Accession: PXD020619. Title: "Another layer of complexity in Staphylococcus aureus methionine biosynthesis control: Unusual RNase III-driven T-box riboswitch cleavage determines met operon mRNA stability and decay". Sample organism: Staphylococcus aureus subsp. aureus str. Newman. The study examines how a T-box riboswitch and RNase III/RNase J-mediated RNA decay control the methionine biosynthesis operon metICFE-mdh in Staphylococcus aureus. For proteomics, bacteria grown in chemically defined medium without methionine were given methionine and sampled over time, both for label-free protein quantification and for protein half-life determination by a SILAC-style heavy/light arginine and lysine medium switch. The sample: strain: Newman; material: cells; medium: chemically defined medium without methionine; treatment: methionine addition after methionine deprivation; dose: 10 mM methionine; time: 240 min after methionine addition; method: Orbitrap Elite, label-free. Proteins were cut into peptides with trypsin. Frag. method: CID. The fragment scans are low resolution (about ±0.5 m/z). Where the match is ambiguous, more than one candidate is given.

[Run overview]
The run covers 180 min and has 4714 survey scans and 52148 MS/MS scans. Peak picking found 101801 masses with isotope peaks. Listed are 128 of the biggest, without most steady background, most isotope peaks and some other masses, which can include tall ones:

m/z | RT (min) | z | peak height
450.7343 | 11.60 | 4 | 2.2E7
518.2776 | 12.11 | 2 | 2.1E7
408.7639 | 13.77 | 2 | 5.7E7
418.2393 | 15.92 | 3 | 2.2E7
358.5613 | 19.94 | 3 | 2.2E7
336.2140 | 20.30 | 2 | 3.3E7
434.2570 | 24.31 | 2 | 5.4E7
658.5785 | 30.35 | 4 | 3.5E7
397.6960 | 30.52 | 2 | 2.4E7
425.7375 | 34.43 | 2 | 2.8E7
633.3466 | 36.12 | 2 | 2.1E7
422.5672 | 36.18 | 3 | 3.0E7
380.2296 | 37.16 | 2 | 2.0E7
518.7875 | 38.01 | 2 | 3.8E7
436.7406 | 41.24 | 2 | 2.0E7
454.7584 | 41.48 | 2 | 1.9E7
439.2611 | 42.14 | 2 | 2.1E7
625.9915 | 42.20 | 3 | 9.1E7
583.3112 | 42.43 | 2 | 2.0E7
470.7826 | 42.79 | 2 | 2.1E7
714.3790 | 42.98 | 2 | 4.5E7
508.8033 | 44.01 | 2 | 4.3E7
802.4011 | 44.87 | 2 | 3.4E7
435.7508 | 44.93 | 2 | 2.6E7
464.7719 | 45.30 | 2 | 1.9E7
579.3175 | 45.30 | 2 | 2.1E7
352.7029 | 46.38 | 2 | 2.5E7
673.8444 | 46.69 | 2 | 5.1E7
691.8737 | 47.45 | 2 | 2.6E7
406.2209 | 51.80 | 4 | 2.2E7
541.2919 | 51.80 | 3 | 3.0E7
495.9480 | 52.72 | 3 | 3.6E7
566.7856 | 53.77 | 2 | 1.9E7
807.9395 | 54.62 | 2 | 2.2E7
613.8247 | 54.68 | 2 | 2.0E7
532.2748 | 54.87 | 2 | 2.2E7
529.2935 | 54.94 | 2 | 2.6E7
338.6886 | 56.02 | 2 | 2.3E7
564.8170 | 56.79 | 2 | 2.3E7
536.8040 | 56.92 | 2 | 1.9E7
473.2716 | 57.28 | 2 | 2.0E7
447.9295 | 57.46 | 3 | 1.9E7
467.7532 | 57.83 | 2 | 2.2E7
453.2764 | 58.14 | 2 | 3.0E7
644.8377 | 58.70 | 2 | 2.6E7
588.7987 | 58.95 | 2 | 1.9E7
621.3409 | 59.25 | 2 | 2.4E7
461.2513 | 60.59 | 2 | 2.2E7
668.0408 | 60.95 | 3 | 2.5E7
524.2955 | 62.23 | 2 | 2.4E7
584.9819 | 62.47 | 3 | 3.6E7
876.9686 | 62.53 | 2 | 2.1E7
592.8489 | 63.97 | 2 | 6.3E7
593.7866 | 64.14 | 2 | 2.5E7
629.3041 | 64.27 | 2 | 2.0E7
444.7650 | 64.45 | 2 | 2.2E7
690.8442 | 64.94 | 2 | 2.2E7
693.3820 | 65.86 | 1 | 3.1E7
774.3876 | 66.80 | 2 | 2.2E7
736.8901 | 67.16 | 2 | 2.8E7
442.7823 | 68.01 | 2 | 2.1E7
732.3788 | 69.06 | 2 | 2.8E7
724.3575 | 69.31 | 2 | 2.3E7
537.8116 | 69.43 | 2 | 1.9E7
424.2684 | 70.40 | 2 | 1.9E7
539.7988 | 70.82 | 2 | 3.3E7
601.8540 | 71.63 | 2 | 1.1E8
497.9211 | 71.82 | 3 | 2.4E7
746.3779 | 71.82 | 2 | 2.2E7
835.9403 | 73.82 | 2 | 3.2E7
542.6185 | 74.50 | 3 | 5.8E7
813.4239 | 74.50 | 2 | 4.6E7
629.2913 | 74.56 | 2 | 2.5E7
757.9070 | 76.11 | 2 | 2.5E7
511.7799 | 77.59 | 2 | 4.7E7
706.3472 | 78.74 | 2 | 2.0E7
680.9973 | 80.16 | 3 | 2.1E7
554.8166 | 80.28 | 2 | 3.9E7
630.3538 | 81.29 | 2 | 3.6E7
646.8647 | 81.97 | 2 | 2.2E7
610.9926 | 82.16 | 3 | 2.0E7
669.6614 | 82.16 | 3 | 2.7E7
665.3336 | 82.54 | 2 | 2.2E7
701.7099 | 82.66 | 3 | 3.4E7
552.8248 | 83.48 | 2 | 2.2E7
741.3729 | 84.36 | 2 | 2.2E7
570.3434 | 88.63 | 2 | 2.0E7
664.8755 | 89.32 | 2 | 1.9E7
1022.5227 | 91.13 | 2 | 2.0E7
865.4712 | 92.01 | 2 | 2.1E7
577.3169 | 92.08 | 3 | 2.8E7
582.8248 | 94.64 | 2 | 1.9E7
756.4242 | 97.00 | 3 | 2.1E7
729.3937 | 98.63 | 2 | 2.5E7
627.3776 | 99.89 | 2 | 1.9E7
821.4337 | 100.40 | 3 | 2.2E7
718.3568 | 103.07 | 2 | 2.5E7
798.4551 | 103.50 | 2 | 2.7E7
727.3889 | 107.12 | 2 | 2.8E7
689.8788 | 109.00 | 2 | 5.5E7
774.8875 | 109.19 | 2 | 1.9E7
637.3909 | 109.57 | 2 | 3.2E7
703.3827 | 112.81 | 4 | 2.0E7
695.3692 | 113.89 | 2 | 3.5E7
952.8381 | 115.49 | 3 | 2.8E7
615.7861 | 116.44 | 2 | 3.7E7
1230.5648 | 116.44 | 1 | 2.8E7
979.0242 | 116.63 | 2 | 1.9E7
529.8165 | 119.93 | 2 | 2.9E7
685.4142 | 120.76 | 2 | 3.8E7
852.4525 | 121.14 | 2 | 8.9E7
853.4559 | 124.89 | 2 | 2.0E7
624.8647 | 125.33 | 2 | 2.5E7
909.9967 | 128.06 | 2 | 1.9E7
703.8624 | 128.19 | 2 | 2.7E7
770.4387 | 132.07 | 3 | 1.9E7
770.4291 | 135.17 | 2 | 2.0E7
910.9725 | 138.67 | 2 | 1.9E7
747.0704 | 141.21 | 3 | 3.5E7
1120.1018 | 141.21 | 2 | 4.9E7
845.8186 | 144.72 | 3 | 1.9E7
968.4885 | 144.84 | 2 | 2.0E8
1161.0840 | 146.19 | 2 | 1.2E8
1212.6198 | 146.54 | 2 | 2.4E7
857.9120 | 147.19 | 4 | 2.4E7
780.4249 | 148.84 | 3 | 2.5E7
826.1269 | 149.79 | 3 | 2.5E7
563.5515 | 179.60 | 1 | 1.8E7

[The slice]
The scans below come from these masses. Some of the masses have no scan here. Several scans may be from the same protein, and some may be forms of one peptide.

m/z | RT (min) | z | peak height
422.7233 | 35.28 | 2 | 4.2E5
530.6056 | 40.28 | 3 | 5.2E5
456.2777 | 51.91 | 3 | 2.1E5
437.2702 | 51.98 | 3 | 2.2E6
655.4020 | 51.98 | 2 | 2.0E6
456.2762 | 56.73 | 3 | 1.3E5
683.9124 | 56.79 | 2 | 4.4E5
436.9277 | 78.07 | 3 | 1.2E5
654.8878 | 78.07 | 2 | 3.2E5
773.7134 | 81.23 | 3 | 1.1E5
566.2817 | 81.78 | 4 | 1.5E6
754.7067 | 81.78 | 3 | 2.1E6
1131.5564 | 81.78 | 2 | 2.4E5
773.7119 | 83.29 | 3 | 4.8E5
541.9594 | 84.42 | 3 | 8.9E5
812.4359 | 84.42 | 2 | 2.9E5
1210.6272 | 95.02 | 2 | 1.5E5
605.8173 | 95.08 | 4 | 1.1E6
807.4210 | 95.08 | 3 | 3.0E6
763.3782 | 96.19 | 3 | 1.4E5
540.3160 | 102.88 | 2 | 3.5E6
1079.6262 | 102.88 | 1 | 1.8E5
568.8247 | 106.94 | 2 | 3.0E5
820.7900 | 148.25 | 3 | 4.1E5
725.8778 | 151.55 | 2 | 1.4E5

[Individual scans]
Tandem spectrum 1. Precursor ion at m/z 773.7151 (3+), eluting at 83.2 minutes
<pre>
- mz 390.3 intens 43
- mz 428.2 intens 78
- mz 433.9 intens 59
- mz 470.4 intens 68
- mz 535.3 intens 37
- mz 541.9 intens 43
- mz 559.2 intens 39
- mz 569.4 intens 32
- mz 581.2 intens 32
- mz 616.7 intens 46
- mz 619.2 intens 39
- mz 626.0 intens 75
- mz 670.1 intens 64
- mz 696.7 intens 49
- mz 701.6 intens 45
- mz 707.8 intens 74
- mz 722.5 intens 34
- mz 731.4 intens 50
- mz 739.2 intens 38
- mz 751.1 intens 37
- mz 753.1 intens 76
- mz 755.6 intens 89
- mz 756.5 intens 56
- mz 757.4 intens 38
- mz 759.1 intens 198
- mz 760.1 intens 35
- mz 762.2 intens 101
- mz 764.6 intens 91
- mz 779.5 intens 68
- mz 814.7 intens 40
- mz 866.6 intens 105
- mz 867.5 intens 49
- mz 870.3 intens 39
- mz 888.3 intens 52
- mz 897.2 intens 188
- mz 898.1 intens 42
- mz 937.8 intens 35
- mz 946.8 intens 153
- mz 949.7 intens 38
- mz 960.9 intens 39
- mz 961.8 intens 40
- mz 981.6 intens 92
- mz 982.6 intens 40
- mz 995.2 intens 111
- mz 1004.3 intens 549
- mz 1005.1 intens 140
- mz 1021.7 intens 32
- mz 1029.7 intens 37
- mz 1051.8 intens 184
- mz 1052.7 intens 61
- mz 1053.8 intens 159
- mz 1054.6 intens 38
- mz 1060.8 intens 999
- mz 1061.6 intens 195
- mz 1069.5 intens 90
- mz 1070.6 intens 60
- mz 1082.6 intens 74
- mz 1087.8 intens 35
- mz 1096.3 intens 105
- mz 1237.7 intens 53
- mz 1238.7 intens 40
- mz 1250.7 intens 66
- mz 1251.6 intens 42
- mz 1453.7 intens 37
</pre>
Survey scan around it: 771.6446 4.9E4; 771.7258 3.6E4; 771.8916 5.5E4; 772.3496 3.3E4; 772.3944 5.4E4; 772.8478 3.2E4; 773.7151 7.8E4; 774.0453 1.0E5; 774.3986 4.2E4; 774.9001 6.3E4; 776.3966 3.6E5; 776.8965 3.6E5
Putative peptide: (cam)-AAIDVFEHEPATDSPLVAHDK, 80%; another sequence or form, 20%
Fragment annotation:
y4 470.4
y5 569.4
y7 779.5
y7(2+) 390.3
y8 866.6
y8(2+) 433.9
y9 981.6
y10 1082.6
y10(2+) 541.9
y12 1250.7
y12(2+) 626.0
y14(2+) 759.1
y16(2+) 897.2
y17(2+) 946.8
y18(2+) 1004.3
y19(2+) 1060.8
y20(2+) 1096.3
b4 428.2
b9 1069.5
b9(2+) 535.3
b11 1237.7
b13 1453.7
b19(2+) 1029.7
y18-H2O(2+) 995.2
y19-H2O(2+) 1051.8
b14-H2O(2+) 762.2
y8 iso1 867.5
y9 iso1 982.6
b9 iso1 1070.6
b11 iso1 1238.7
y12 iso1 1251.6

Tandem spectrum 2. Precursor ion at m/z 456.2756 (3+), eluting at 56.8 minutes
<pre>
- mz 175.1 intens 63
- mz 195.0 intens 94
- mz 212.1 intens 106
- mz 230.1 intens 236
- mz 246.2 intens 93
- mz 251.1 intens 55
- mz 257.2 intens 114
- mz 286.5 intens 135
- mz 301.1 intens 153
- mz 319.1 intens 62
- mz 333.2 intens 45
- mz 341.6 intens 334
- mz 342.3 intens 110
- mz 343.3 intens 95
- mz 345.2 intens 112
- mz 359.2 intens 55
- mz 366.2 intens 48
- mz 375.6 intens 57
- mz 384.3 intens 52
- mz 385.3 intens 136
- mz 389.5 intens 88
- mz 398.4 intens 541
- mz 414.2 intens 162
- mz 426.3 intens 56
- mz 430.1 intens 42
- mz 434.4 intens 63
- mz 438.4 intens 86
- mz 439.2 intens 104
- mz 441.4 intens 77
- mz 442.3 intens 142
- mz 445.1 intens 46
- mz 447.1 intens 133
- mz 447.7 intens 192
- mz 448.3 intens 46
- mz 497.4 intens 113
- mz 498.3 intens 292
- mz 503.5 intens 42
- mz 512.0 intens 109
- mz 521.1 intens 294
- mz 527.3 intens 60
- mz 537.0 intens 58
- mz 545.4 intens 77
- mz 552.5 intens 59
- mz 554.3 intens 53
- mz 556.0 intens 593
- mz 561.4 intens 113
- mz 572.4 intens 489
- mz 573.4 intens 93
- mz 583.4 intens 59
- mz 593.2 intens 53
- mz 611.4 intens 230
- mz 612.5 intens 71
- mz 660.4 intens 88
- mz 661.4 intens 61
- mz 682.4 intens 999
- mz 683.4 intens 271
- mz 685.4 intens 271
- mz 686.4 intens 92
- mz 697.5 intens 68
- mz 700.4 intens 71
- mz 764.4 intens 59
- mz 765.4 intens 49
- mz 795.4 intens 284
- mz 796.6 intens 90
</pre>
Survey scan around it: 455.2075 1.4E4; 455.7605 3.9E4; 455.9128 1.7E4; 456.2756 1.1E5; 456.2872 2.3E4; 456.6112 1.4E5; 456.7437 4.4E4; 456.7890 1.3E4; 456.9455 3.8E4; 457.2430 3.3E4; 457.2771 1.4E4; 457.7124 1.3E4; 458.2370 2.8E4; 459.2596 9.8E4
Putative peptide: (cam)-AKPSLQIINVAR, 40%; AK(cam)PSLQIINVAR, 25%; another sequence or form, 35%
Fragment annotation (first sequence):
y1 175.1
y2 246.2
y3 345.2
y5 572.4
y6 685.4
y10(2+) 556.0
b2 257.2
b6 682.4
b6(2+) 341.6
b7 795.4
b7(2+) 398.4
b9(2+) 512.0
b10(2+) 561.4
y4-NH3 442.3
b7-H2O(2+) 389.5
y5 iso1 573.4
b6 iso1 683.4
y6 iso1 686.4
b7 iso1 796.6

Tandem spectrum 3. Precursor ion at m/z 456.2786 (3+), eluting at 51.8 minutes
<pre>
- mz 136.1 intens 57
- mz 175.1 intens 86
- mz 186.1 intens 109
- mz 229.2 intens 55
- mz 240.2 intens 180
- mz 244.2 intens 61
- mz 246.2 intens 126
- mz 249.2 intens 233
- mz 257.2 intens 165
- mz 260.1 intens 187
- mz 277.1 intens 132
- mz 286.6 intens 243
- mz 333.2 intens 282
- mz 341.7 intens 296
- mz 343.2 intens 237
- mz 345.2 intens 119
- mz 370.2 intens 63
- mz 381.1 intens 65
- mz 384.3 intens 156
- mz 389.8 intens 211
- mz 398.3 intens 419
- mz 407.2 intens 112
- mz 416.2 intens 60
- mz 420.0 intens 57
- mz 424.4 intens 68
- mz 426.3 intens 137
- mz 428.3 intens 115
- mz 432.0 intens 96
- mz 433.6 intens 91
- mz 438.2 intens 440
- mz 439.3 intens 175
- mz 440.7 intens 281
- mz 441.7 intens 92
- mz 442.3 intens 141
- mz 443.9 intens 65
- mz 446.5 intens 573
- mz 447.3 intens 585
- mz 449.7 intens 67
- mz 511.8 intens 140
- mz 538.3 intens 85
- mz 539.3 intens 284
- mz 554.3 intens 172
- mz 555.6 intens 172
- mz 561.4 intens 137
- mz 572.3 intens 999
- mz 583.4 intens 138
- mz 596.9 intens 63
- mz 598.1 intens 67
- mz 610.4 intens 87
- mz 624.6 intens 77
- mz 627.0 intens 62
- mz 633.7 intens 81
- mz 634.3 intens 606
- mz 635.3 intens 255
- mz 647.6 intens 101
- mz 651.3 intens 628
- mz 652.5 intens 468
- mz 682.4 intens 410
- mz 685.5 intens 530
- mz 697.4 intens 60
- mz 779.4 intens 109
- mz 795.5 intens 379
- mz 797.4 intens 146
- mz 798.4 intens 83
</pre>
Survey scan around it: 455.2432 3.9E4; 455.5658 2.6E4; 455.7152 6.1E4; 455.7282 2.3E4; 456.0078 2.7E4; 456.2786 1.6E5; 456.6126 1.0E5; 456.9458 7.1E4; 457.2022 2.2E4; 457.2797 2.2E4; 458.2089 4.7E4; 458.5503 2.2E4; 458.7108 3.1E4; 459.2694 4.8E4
Putative peptide: (cam)-AKPSLQIINVAR, 45%; AK(cam)PSLQIINVAR, 25%; another sequence or form, 30%
Fragment annotation (first sequence):
y1 175.1
y2 246.2
y3 345.2
y5 572.3
y6 685.5
y6(2+) 343.2
y7(2+) 407.2
b2 257.2
b5 554.3
b6 682.4
b6(2+) 341.7
b7 795.5
b7(2+) 398.3
b9(2+) 511.8
b10(2+) 561.4
b11(2+) 596.9
b2-NH3 240.2

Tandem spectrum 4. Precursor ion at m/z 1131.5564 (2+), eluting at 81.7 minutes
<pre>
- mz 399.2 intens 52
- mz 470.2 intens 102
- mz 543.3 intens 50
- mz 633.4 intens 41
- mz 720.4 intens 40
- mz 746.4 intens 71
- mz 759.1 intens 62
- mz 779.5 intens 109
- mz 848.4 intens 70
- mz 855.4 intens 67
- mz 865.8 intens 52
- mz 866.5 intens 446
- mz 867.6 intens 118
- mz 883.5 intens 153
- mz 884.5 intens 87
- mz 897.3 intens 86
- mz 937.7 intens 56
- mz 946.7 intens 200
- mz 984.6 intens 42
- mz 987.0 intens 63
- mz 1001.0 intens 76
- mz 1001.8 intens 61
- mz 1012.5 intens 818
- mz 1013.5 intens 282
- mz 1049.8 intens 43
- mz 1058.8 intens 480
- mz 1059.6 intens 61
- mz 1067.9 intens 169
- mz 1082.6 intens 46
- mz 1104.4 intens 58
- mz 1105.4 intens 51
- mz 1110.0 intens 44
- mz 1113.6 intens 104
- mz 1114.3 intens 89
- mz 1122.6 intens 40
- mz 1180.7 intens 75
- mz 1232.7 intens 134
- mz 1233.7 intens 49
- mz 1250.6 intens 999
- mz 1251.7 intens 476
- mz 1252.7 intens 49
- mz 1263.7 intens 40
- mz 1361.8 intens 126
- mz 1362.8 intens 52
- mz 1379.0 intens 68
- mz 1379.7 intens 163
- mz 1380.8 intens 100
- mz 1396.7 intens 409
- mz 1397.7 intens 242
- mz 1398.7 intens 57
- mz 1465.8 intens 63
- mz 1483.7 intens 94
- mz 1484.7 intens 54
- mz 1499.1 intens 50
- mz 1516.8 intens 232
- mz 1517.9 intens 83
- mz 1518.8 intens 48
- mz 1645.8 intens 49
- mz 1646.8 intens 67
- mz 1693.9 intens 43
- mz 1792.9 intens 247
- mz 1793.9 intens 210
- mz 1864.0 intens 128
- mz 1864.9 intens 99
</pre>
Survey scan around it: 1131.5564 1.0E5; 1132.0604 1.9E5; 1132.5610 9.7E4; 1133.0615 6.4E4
Putative peptide: AAIDVFEHEPATDSPLVAHDK, 99%
Fragment annotation:
y3 399.2
y7 779.5
y8 866.5
y10 1082.6
y12 1250.6
y13 1379.7
y14 1516.8
y14(2+) 759.1
y15 1645.8
y17(2+) 946.7
b7 746.4
b8 883.5
b9 1012.5
b11 1180.7
b13 1396.7
b14 1483.7
b16 1693.9
b18 1864.0
b19(2+) 1001.0
b20(2+) 1058.8
y12-H2O 1232.7
y13-H2O 1361.8
b12-H2O 1263.7
b14-H2O 1465.8
a8 855.4
a9 984.6
y4 or b5 470.2
y16(2+) or b17(2+) 897.3
y16 or b17 1792.9
prec-H2O(2+) 1122.6
y8 iso1 867.6
b8 iso1 884.5
b9 iso1 1013.5
y12 iso1 1251.7
y13 iso1 1380.8
b13 iso1 1397.7
b14 iso1 1484.7
y14 iso1 1517.9
b18 iso1 1864.9

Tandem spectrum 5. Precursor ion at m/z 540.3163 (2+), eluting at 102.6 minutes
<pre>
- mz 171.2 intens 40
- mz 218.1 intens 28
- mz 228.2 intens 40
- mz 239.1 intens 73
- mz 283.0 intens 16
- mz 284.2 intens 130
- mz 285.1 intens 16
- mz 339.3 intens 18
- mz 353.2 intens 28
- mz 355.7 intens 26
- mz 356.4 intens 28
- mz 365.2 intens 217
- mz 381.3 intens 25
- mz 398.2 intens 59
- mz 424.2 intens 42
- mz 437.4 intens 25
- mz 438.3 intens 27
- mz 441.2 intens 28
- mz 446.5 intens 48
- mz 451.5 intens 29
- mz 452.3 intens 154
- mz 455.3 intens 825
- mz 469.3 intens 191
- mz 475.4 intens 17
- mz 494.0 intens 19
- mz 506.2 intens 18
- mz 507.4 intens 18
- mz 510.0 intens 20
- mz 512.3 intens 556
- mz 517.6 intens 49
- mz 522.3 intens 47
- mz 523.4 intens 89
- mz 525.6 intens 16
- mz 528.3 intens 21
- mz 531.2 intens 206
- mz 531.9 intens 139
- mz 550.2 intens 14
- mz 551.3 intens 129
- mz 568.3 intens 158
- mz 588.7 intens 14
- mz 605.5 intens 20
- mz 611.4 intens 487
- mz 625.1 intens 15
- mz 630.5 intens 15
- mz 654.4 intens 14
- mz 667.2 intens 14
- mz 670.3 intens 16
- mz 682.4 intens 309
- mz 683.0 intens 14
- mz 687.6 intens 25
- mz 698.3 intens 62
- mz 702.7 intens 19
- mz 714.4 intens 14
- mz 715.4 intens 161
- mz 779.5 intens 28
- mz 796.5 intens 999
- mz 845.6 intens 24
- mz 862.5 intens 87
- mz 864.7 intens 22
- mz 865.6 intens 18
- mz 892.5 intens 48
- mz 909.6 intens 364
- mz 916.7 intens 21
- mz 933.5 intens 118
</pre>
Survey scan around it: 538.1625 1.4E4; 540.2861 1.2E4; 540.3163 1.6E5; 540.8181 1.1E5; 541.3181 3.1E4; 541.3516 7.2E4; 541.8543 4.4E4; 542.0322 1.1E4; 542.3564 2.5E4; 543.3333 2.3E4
Putative peptide: GLINAVFFAK, 99%
Fragment annotation:
y2 218.1
y3 365.2
y4 512.3
y5 611.4
y6 682.4
y7 796.5
y8 909.6
y8(2+) 455.3
b2 171.2
b3 284.2
b4 398.2
b5 469.3
b6 568.3
b7 715.4
b8 862.5
b9 933.5
y8-NH3 892.5
b4-NH3 381.3
b5-NH3 452.3
b6-NH3 551.3
b7-NH3 698.3
b8-NH3 845.6
prec-H2O(2+) 531.2

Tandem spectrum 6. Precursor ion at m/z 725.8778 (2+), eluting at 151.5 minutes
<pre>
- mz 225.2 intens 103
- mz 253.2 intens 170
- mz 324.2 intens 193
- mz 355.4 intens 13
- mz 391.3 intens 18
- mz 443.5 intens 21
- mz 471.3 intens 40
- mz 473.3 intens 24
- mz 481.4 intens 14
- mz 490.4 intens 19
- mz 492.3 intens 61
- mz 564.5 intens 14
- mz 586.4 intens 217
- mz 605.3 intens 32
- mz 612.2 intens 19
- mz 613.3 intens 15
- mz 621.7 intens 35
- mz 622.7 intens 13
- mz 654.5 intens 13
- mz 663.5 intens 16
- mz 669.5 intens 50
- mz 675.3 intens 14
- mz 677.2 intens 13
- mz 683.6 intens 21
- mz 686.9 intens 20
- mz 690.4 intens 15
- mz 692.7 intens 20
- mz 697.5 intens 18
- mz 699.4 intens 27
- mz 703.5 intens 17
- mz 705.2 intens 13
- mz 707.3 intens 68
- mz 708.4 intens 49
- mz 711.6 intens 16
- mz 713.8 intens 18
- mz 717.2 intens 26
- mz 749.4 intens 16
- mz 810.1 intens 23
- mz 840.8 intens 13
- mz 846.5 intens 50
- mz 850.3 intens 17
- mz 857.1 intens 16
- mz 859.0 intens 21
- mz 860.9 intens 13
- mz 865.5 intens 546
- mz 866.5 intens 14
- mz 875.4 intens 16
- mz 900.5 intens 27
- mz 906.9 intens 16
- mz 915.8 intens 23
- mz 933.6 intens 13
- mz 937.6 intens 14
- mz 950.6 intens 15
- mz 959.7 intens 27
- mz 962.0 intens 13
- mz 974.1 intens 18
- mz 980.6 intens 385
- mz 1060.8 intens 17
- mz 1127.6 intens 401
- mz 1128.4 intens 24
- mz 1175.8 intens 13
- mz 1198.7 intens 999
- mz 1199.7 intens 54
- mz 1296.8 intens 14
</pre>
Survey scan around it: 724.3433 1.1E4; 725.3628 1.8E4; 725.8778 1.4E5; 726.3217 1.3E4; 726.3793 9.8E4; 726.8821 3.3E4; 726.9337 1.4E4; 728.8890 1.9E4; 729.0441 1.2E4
Putative peptide: (+26)-ILAFDPYLTDEK, 70%; another sequence or form, 30%
Fragment annotation:
y4 492.3
y5 605.3
y7 865.5
y8 980.6
y9 1127.6
y10 1198.7
b2 253.2
b3 324.2
b4 471.3
b5 586.4
b6 683.6
b7 846.5
b8 959.7
a2 225.2
a4 443.5
prec-H2O(2+) 717.2
y7 iso1 866.5
y9 iso1 1128.4
y10 iso1 1199.7

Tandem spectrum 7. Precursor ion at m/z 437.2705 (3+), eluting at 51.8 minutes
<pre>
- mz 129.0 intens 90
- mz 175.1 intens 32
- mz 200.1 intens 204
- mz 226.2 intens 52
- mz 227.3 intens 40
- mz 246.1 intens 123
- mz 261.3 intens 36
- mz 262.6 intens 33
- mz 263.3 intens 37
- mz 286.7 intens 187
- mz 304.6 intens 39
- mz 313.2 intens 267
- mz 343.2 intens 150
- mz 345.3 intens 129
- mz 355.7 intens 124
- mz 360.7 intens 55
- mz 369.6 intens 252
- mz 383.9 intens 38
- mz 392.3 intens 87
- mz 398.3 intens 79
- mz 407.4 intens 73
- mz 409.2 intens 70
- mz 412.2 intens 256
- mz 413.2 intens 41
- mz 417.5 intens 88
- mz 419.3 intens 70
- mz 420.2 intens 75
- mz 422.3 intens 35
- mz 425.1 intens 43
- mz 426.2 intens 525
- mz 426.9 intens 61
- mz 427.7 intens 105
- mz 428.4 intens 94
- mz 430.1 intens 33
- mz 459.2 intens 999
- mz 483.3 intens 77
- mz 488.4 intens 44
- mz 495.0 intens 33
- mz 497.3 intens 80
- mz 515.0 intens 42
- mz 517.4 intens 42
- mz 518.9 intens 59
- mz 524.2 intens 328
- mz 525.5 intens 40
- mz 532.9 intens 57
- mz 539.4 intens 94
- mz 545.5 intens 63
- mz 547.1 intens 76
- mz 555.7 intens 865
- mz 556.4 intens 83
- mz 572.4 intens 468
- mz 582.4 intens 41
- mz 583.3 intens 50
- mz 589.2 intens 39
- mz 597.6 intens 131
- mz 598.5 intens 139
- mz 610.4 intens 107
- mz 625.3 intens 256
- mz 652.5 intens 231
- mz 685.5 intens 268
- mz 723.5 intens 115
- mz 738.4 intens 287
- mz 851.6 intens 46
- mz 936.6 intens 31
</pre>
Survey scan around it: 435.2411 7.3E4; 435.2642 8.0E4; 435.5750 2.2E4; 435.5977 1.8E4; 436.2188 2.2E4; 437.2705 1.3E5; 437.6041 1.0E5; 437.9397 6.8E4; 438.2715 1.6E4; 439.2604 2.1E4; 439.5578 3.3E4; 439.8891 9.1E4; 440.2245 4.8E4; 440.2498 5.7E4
Putative peptide: AKPSLQIINVAR, 99%
Fragment annotation:
y1 175.1
y2 246.1
y3 345.3
y4 459.2
y5 572.4
y5(2+) 286.7
y6 685.5
y6(2+) 343.2
y7(2+) 407.4
y10(2+) 555.7
b2 200.1
b5 497.3
b6 625.3
b6(2+) 313.2
b7 738.4
b7(2+) 369.6
b8 851.6
b8(2+) 426.2
b9(2+) 483.3
b10(2+) 532.9
b8-H2O(2+) 417.5
b10-H2O(2+) or b10-NH3(2+) 524.2

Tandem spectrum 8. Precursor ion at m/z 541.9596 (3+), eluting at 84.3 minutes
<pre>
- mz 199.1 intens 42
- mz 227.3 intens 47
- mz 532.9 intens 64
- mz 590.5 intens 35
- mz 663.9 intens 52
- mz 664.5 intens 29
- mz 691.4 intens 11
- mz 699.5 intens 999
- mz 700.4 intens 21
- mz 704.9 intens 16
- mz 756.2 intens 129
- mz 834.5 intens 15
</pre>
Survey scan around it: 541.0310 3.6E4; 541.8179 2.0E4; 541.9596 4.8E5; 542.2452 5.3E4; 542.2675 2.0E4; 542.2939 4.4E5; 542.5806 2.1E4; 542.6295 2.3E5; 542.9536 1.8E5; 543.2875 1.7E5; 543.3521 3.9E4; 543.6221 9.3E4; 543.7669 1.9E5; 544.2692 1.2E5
Putative peptide: ILAFDPYLTDEKAK, 90%
Fragment annotation:
y6 691.4
y9(2+) 532.9
y11(2+) 663.9
y12(2+) 699.5
y13(2+) 756.2
b2 227.3
a2 199.1

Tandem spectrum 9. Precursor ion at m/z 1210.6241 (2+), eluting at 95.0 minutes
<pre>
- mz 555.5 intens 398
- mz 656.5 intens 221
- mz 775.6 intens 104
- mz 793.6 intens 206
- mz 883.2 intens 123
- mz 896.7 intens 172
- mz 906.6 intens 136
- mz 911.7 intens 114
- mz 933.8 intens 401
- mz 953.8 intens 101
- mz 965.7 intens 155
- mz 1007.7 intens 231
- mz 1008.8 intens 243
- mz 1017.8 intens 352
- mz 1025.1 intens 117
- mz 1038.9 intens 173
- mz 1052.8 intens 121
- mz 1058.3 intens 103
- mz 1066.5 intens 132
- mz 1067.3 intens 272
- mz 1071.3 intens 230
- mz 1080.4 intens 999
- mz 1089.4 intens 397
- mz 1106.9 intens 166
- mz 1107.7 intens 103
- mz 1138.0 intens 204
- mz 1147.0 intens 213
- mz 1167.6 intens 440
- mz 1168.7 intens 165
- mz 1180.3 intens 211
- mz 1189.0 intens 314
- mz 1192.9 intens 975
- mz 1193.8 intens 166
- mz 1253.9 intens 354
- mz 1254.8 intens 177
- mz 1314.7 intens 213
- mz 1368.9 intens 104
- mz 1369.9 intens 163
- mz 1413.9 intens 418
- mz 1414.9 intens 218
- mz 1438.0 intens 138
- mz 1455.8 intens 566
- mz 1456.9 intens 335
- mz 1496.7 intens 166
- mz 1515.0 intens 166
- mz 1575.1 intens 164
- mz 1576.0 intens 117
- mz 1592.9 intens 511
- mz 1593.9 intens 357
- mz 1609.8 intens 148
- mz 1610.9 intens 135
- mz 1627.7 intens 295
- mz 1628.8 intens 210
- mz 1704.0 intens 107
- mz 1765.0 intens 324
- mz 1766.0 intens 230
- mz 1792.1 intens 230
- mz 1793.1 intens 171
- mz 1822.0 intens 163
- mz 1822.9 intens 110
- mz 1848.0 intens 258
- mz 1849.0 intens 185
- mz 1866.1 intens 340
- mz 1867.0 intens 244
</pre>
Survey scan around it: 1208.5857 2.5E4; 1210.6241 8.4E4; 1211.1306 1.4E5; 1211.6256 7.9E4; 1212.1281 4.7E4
Putative peptide: ATVDEIAQHSDFVTLHTPLTPK, 99%
Fragment annotation:
y5 555.5
y6 656.5
y7 793.6
y8 906.6
y9 1007.7
y10 1106.9
y11 1253.9
y12 1368.9
y13 1455.8
y14 1592.9
y16 1792.1
y16(2+) 896.7
y18(2+) 1017.8
b9 965.7
b10 1052.8
b11 1167.6
b12 1314.7
b13 1413.9
b15 1627.7
b16 1765.0
b16(2+) 883.2
b17 1866.1
b17(2+) 933.8
b20(2+) 1089.4
y7-H2O 775.6
y13-H2O 1438.0
y15-NH3 1704.0
b14-H2O 1496.7
b15-H2O 1609.8
b17-H2O 1848.0
y10 iso1 1107.7
b11 iso1 1168.7
y11 iso1 1254.8
b13 iso1 1414.9
y13 iso1 1456.9
y14 iso1 1593.9
b15-H2O iso1 1610.9
b15 iso1 1628.8
b16 iso1 1766.0
y16 iso1 1793.1
b17 iso1 1867.0

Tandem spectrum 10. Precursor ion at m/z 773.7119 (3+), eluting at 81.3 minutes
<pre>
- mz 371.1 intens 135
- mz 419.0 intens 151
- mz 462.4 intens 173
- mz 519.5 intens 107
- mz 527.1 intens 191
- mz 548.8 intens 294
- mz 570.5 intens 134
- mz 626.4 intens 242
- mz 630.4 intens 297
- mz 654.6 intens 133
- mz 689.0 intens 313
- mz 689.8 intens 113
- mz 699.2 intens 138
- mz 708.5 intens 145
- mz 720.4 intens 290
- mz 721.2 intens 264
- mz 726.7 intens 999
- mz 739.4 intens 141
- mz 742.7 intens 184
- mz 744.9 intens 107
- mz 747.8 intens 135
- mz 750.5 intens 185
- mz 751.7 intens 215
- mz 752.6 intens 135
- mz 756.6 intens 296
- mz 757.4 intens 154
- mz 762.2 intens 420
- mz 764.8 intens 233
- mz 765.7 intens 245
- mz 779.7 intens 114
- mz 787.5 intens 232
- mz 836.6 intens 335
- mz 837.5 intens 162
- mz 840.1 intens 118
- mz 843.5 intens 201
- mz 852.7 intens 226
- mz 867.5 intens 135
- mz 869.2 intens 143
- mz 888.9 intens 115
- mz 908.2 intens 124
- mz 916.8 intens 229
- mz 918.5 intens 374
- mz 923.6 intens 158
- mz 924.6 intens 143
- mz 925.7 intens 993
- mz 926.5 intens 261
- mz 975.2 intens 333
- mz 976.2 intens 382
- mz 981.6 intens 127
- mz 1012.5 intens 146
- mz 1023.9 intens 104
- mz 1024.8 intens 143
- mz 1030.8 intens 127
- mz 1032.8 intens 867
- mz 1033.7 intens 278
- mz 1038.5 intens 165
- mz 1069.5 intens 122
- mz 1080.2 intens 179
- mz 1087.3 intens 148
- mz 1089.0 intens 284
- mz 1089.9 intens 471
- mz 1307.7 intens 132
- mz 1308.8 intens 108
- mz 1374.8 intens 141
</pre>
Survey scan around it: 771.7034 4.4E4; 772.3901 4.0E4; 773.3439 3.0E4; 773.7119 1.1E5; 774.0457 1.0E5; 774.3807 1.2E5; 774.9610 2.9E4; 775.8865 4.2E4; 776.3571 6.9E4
Against scan 4, this peptide measures about 57.02 Da heavier. The peaks in common include that scan's b9. Moved by the same mass, divided by the ion's charge: scan 4's b20(2+) to 1087.3, y7 to 836.6, y12 to 1307.7, y14(2+) to 787.5, y17(2+) to 975.2.
Putative peptide: AAIDVFEHEPATDSPLVAH(cam)DK, 55%; AAIDVFEHEPATDSPLVAHD(cam)K, 15%; another sequence or form, 30%
Fragment annotation (first sequence):
y4 527.1
y5 626.4
y6 739.4
y7 836.6
y7(2+) 419.0
y8(2+) 462.4
y9 1038.5
y10(2+) 570.5
y12 1307.7
y12(2+) 654.6
y14(2+) 787.5
y16(2+) 925.7
y17(2+) 975.2
y18(2+) 1032.8
y18(3+) 689.0
y19(2+) 1089.0
y19(3+) 726.7
b4 371.1
b9 1012.5
b13(2+) 699.2
b14(2+) 742.7
b20(2+) 1087.3
y8 or b18-H2O(2+) 923.6
y7 iso1 837.5
y12 iso1 1308.8

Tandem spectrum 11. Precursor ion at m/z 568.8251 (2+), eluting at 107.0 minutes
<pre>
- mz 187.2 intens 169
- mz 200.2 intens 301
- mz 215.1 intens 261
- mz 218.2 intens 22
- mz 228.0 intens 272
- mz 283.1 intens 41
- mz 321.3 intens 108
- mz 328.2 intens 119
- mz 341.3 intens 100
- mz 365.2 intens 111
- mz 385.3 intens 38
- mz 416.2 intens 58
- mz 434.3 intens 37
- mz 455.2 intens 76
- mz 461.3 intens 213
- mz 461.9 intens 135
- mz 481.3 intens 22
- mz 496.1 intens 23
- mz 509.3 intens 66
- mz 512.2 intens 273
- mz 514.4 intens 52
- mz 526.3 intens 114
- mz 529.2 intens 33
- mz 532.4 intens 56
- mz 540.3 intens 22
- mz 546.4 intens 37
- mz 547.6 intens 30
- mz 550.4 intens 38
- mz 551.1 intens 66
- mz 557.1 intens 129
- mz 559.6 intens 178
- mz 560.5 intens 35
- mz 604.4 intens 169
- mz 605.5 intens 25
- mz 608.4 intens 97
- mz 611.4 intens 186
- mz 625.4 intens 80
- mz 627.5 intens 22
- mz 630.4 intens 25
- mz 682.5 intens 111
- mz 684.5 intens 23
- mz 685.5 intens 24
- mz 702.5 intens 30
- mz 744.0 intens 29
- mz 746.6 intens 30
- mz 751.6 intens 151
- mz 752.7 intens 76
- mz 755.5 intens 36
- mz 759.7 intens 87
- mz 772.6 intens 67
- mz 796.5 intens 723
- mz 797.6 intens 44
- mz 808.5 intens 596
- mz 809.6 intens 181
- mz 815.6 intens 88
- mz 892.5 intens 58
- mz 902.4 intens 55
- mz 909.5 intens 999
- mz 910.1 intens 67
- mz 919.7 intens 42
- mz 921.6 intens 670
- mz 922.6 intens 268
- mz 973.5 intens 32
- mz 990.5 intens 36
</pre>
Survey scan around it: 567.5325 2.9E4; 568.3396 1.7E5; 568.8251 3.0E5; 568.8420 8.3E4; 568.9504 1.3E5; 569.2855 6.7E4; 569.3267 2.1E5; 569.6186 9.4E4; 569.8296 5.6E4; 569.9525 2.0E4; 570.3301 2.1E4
Putative peptide: (cam)-GLINAVFFAK, 35%; another sequence or form, 65%
Fragment annotation:
y2 218.2
y3 365.2
y4 512.2
y5 611.4
y6 682.5
y7 796.5
y8 909.5
b2 228.0
b3 341.3
b4 455.2
b5 526.3
b6 625.4
b7 772.6
b9 990.5
y8-NH3 892.5
b5-NH3 509.3
b6-NH3 608.4
b8-NH3 902.4
b9-NH3 973.5
a2 200.2
y7 iso1 797.6

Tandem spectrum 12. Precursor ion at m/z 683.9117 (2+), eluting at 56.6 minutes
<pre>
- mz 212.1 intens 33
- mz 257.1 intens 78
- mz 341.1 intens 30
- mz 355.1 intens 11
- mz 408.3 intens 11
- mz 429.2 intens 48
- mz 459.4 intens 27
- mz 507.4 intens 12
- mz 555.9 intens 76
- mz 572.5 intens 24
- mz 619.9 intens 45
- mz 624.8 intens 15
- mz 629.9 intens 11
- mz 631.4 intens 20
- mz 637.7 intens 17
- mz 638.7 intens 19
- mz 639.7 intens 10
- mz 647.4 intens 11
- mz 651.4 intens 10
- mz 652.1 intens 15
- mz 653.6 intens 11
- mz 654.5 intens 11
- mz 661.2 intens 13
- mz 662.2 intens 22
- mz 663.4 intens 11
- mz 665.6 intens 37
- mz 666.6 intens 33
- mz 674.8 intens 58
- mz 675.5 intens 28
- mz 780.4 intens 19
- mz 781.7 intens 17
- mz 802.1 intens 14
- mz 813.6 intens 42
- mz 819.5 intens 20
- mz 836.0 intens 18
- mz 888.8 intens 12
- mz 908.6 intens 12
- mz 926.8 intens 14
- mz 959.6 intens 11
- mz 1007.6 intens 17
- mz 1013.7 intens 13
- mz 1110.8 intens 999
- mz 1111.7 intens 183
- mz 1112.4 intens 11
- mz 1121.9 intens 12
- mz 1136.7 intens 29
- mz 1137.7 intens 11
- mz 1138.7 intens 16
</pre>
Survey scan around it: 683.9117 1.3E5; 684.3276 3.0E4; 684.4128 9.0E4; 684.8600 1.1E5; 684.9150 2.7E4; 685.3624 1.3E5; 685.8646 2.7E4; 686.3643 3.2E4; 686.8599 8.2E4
Compared with scan 7, this peptide measures about 57.02 Da heavier. Recurring here: that scan's y4, y5 and y10(2+). Shifted by that mass: scan 7's b2 to 257.1.
Putative peptide: (cam)-AKPSLQIINVAR, 85%; another sequence or form, 15%
Fragment annotation:
y4 459.4
y5 572.5
y7 813.6
y10 1110.8
y10(2+) 555.9
y11(2+) 619.9
b2 257.1
b6-NH3 665.6
y10 iso1 1111.7

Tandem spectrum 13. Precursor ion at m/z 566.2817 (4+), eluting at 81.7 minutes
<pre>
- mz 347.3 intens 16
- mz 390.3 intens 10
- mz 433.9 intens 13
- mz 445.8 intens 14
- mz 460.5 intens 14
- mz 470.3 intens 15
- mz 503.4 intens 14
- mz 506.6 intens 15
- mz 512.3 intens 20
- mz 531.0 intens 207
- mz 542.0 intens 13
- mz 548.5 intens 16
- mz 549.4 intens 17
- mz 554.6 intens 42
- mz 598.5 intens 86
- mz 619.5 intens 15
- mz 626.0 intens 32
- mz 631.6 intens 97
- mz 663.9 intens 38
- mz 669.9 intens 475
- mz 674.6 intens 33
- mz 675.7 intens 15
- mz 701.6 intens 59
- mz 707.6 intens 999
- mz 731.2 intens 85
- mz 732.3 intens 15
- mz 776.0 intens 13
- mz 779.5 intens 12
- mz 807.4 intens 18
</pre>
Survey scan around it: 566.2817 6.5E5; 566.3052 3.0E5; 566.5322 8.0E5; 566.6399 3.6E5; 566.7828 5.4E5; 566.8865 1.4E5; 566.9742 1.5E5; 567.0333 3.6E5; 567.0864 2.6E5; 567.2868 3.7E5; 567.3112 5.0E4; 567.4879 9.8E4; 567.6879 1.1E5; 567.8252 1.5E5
Putative peptide: AAIDVFEHEPATDSPLVAHDK, 99%
Fragment annotation:
y12(2+) 626.0
y16(3+) 598.5
y17(3+) 631.6
y18(3+) 669.9
y19(3+) 707.6
y20(3+) 731.2

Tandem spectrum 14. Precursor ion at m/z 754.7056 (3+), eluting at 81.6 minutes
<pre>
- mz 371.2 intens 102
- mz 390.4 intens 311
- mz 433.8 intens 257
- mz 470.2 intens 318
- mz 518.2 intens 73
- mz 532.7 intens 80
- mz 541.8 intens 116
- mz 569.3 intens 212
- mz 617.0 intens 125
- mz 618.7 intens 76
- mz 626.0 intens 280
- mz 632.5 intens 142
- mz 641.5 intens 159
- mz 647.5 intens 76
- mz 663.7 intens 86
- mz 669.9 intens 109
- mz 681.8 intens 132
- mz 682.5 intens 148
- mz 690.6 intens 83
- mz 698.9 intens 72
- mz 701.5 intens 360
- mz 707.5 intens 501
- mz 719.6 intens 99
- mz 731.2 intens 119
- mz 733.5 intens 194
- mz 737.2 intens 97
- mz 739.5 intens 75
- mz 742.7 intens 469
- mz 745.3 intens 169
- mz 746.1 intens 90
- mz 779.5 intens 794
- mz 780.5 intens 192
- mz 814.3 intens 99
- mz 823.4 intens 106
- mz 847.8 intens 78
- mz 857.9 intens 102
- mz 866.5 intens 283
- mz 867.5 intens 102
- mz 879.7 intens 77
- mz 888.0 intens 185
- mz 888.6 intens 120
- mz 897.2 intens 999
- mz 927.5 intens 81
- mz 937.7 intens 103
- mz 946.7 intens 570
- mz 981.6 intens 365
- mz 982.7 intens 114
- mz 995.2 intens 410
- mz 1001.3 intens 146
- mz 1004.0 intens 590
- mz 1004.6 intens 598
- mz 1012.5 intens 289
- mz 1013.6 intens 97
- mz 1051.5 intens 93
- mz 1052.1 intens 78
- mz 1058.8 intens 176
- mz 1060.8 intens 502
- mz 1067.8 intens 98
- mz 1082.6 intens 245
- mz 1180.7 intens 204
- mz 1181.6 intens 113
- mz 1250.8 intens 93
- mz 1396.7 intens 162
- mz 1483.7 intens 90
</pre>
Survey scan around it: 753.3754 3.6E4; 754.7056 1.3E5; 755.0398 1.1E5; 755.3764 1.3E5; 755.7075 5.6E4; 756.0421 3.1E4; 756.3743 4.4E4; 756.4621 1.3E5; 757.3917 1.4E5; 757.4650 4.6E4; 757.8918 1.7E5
Same neutral mass as scan 13, at another charge and at about the same time. Recurring here: that scan's y12(2+), y18(3+), y19(3+) and y20(3+).
Putative peptide: AAIDVFEHEPATDSPLVAHDK, 99%
Fragment annotation:
y4 470.2
y5 569.3
y6 682.5
y7 779.5
y7(2+) 390.4
y8 866.5
y8(2+) 433.8
y9 981.6
y10 1082.6
y10(2+) 541.8
y12 1250.8
y12(2+) 626.0
y13(2+) 690.6
y15(2+) 823.4
y17(2+) 946.7
y18(2+) 1004.0
y18(3+) 669.9
y19(2+) 1060.8
y19(3+) 707.5
y20(3+) 731.2
b4 371.2
b9 1012.5
b11 1180.7
b12(2+) 641.5
b13 1396.7
b13(2+) 698.9
b14 1483.7
b14(2+) 742.7
b16(2+) 847.8
b19(2+) 1001.3
b20(2+) 1058.8
y10-H2O(2+) 532.7
y12-H2O(2+) 617.0
b12-H2O(2+) 632.5
b14-H2O(2+) 733.5
b17-H2O(2+) or y16-H2O(2+) 888.0
y16(2+) or b17(2+) 897.2
y7 iso1 780.5
y8 iso1 867.5
y9 iso1 982.7
b9 iso1 1013.6
b11 iso1 1181.6

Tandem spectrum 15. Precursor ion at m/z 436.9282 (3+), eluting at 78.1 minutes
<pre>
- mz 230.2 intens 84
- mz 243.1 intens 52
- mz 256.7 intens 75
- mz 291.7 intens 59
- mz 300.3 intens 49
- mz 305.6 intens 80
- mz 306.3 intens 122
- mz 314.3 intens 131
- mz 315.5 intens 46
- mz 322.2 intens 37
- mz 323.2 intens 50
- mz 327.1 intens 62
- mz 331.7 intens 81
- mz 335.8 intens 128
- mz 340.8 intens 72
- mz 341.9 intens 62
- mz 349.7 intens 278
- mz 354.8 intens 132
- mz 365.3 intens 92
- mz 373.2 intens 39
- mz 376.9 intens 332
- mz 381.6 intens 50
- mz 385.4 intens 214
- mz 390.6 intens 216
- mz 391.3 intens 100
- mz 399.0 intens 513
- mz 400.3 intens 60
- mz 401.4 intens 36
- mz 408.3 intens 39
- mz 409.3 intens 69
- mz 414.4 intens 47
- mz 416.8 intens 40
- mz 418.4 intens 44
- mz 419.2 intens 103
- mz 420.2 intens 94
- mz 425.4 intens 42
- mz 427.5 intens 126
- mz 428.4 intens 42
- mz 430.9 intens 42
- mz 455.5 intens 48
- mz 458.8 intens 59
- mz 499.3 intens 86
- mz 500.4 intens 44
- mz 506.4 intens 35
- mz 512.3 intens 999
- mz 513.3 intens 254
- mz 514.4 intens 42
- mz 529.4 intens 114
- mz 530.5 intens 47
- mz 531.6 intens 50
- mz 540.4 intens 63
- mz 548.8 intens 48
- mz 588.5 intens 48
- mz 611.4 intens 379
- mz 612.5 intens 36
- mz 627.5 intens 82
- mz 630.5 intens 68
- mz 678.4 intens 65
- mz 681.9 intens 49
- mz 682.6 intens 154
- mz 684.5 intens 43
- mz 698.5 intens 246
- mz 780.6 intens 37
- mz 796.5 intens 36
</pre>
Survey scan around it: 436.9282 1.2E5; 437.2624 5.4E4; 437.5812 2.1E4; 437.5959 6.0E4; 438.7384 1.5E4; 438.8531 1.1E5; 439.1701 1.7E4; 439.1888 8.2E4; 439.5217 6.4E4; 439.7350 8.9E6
Against scan 5, the neutral mass is about 229.14 Da heavier. Recurring here: that scan's y3, y4, y5, y6, y7 and y8(2+). Moved by the same mass: that scan's b4 to 627.5 (b6 here), b5 to 698.5 (b7 here).
Putative peptide: TKGLINAVFFAK, 99%
Fragment annotation:
y3 365.3
y4 512.3
y5 611.4
y6 682.6
y7 796.5
y7(2+) 399.0
y8(2+) 455.5
y10(2+) 540.4
b2 230.2
b6 627.5
b6(2+) 314.3
b7 698.5
b7(2+) 349.7
y5 iso1 612.5

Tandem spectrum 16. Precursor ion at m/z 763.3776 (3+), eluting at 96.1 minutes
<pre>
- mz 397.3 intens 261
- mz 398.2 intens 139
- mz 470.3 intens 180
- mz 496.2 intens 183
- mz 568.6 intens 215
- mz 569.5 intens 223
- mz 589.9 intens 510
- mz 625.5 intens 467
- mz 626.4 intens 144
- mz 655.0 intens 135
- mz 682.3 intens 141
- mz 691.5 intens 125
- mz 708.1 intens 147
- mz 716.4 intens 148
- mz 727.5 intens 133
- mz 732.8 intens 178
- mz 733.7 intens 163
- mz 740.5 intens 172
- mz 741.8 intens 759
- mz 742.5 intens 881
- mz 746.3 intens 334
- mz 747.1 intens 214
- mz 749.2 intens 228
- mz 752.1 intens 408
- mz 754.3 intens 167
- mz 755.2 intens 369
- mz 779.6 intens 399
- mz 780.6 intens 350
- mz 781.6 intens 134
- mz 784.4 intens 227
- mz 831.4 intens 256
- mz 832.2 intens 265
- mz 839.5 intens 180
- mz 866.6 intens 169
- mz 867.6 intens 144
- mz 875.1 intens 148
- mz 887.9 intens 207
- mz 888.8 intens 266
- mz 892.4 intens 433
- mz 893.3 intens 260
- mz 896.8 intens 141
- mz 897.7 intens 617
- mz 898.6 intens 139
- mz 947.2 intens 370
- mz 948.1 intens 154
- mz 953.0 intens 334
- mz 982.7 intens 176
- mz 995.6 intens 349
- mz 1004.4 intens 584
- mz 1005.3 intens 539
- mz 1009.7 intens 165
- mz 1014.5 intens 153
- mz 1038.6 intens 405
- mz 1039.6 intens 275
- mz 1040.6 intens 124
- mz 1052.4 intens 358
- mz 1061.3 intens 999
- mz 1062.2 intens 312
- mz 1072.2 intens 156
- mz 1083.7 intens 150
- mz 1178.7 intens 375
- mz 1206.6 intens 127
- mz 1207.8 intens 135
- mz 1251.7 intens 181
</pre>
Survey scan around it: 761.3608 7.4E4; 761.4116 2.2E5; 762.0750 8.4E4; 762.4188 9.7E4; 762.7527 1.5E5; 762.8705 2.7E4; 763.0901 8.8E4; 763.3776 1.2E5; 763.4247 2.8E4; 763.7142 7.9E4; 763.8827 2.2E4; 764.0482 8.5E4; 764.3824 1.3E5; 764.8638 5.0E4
Against scan 4, the neutral mass is about 26.01 Da heavier. Shared peaks include that scan's y7 and y8. Moved by the same mass: scan 4's b9 to 1038.6, b11 to 1206.6.
Putative peptide: (+26)-AAIDVFEHEPATDSPLVAHDK, 85%; another sequence or form, 15%
Fragment annotation:
y4 470.3
y5 569.5
y6 682.3
y7 779.6
y8 866.6
y18(2+) 1004.4
b4 397.3
b5 496.2
b9 1038.6
b11 1206.6
b14(2+) 755.2
b10(2+) or y11-H2O(2+) 568.6
b9 iso1 1039.6

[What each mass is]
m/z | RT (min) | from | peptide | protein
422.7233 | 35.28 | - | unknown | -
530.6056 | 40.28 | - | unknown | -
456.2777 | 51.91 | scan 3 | (cam)-AKPSLQIINVAR (only a guess) | serA, if the peptide is right
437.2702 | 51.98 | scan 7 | AKPSLQIINVAR | serA
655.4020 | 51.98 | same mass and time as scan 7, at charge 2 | AKPSLQIINVAR | serA
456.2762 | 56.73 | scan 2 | (cam)-AKPSLQIINVAR (only a guess) | serA, if the peptide is right
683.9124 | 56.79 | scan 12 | (cam)-AKPSLQIINVAR | serA
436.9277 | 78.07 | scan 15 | TKGLINAVFFAK | serA
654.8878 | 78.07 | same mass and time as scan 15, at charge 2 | TKGLINAVFFAK | serA
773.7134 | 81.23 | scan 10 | AAIDVFEHEPATDSPLVAH(cam)DK (uncertain) | serA, if the peptide is right
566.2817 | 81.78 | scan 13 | AAIDVFEHEPATDSPLVAHDK | serA
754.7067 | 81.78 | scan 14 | AAIDVFEHEPATDSPLVAHDK | serA
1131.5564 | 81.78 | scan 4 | AAIDVFEHEPATDSPLVAHDK | serA
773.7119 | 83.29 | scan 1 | (cam)-AAIDVFEHEPATDSPLVAHDK (uncertain) | serA, if the peptide is right
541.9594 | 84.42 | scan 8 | ILAFDPYLTDEKAK | serA
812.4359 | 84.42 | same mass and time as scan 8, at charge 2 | ILAFDPYLTDEKAK | serA
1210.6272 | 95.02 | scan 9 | ATVDEIAQHSDFVTLHTPLTPK | serA
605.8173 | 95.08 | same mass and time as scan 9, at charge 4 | ATVDEIAQHSDFVTLHTPLTPK | serA
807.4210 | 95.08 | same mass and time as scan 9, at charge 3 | ATVDEIAQHSDFVTLHTPLTPK | serA
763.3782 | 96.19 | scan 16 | (+26)-AAIDVFEHEPATDSPLVAHDK | serA
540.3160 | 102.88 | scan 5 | GLINAVFFAK | serA
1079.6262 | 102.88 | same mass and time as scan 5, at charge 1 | GLINAVFFAK | serA
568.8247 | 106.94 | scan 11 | (cam)-GLINAVFFAK (only a guess) | serA, if the peptide is right
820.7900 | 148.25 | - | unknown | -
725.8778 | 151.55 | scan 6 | (+26)-ILAFDPYLTDEK (uncertain) | serA, if the peptide is right

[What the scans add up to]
- Scans 4, 5, 7, 8, 9, 12, 13, 14, 15 and 16: 6 peptides of D-3-phosphoglycerate dehydrogenase (serA, A0A0H3KDB7). These scans cover residues 169-182, 189-234 and 255-275 of its 534 residues. Scans 1, 2, 3, 6, 10 and 11 may belong here too.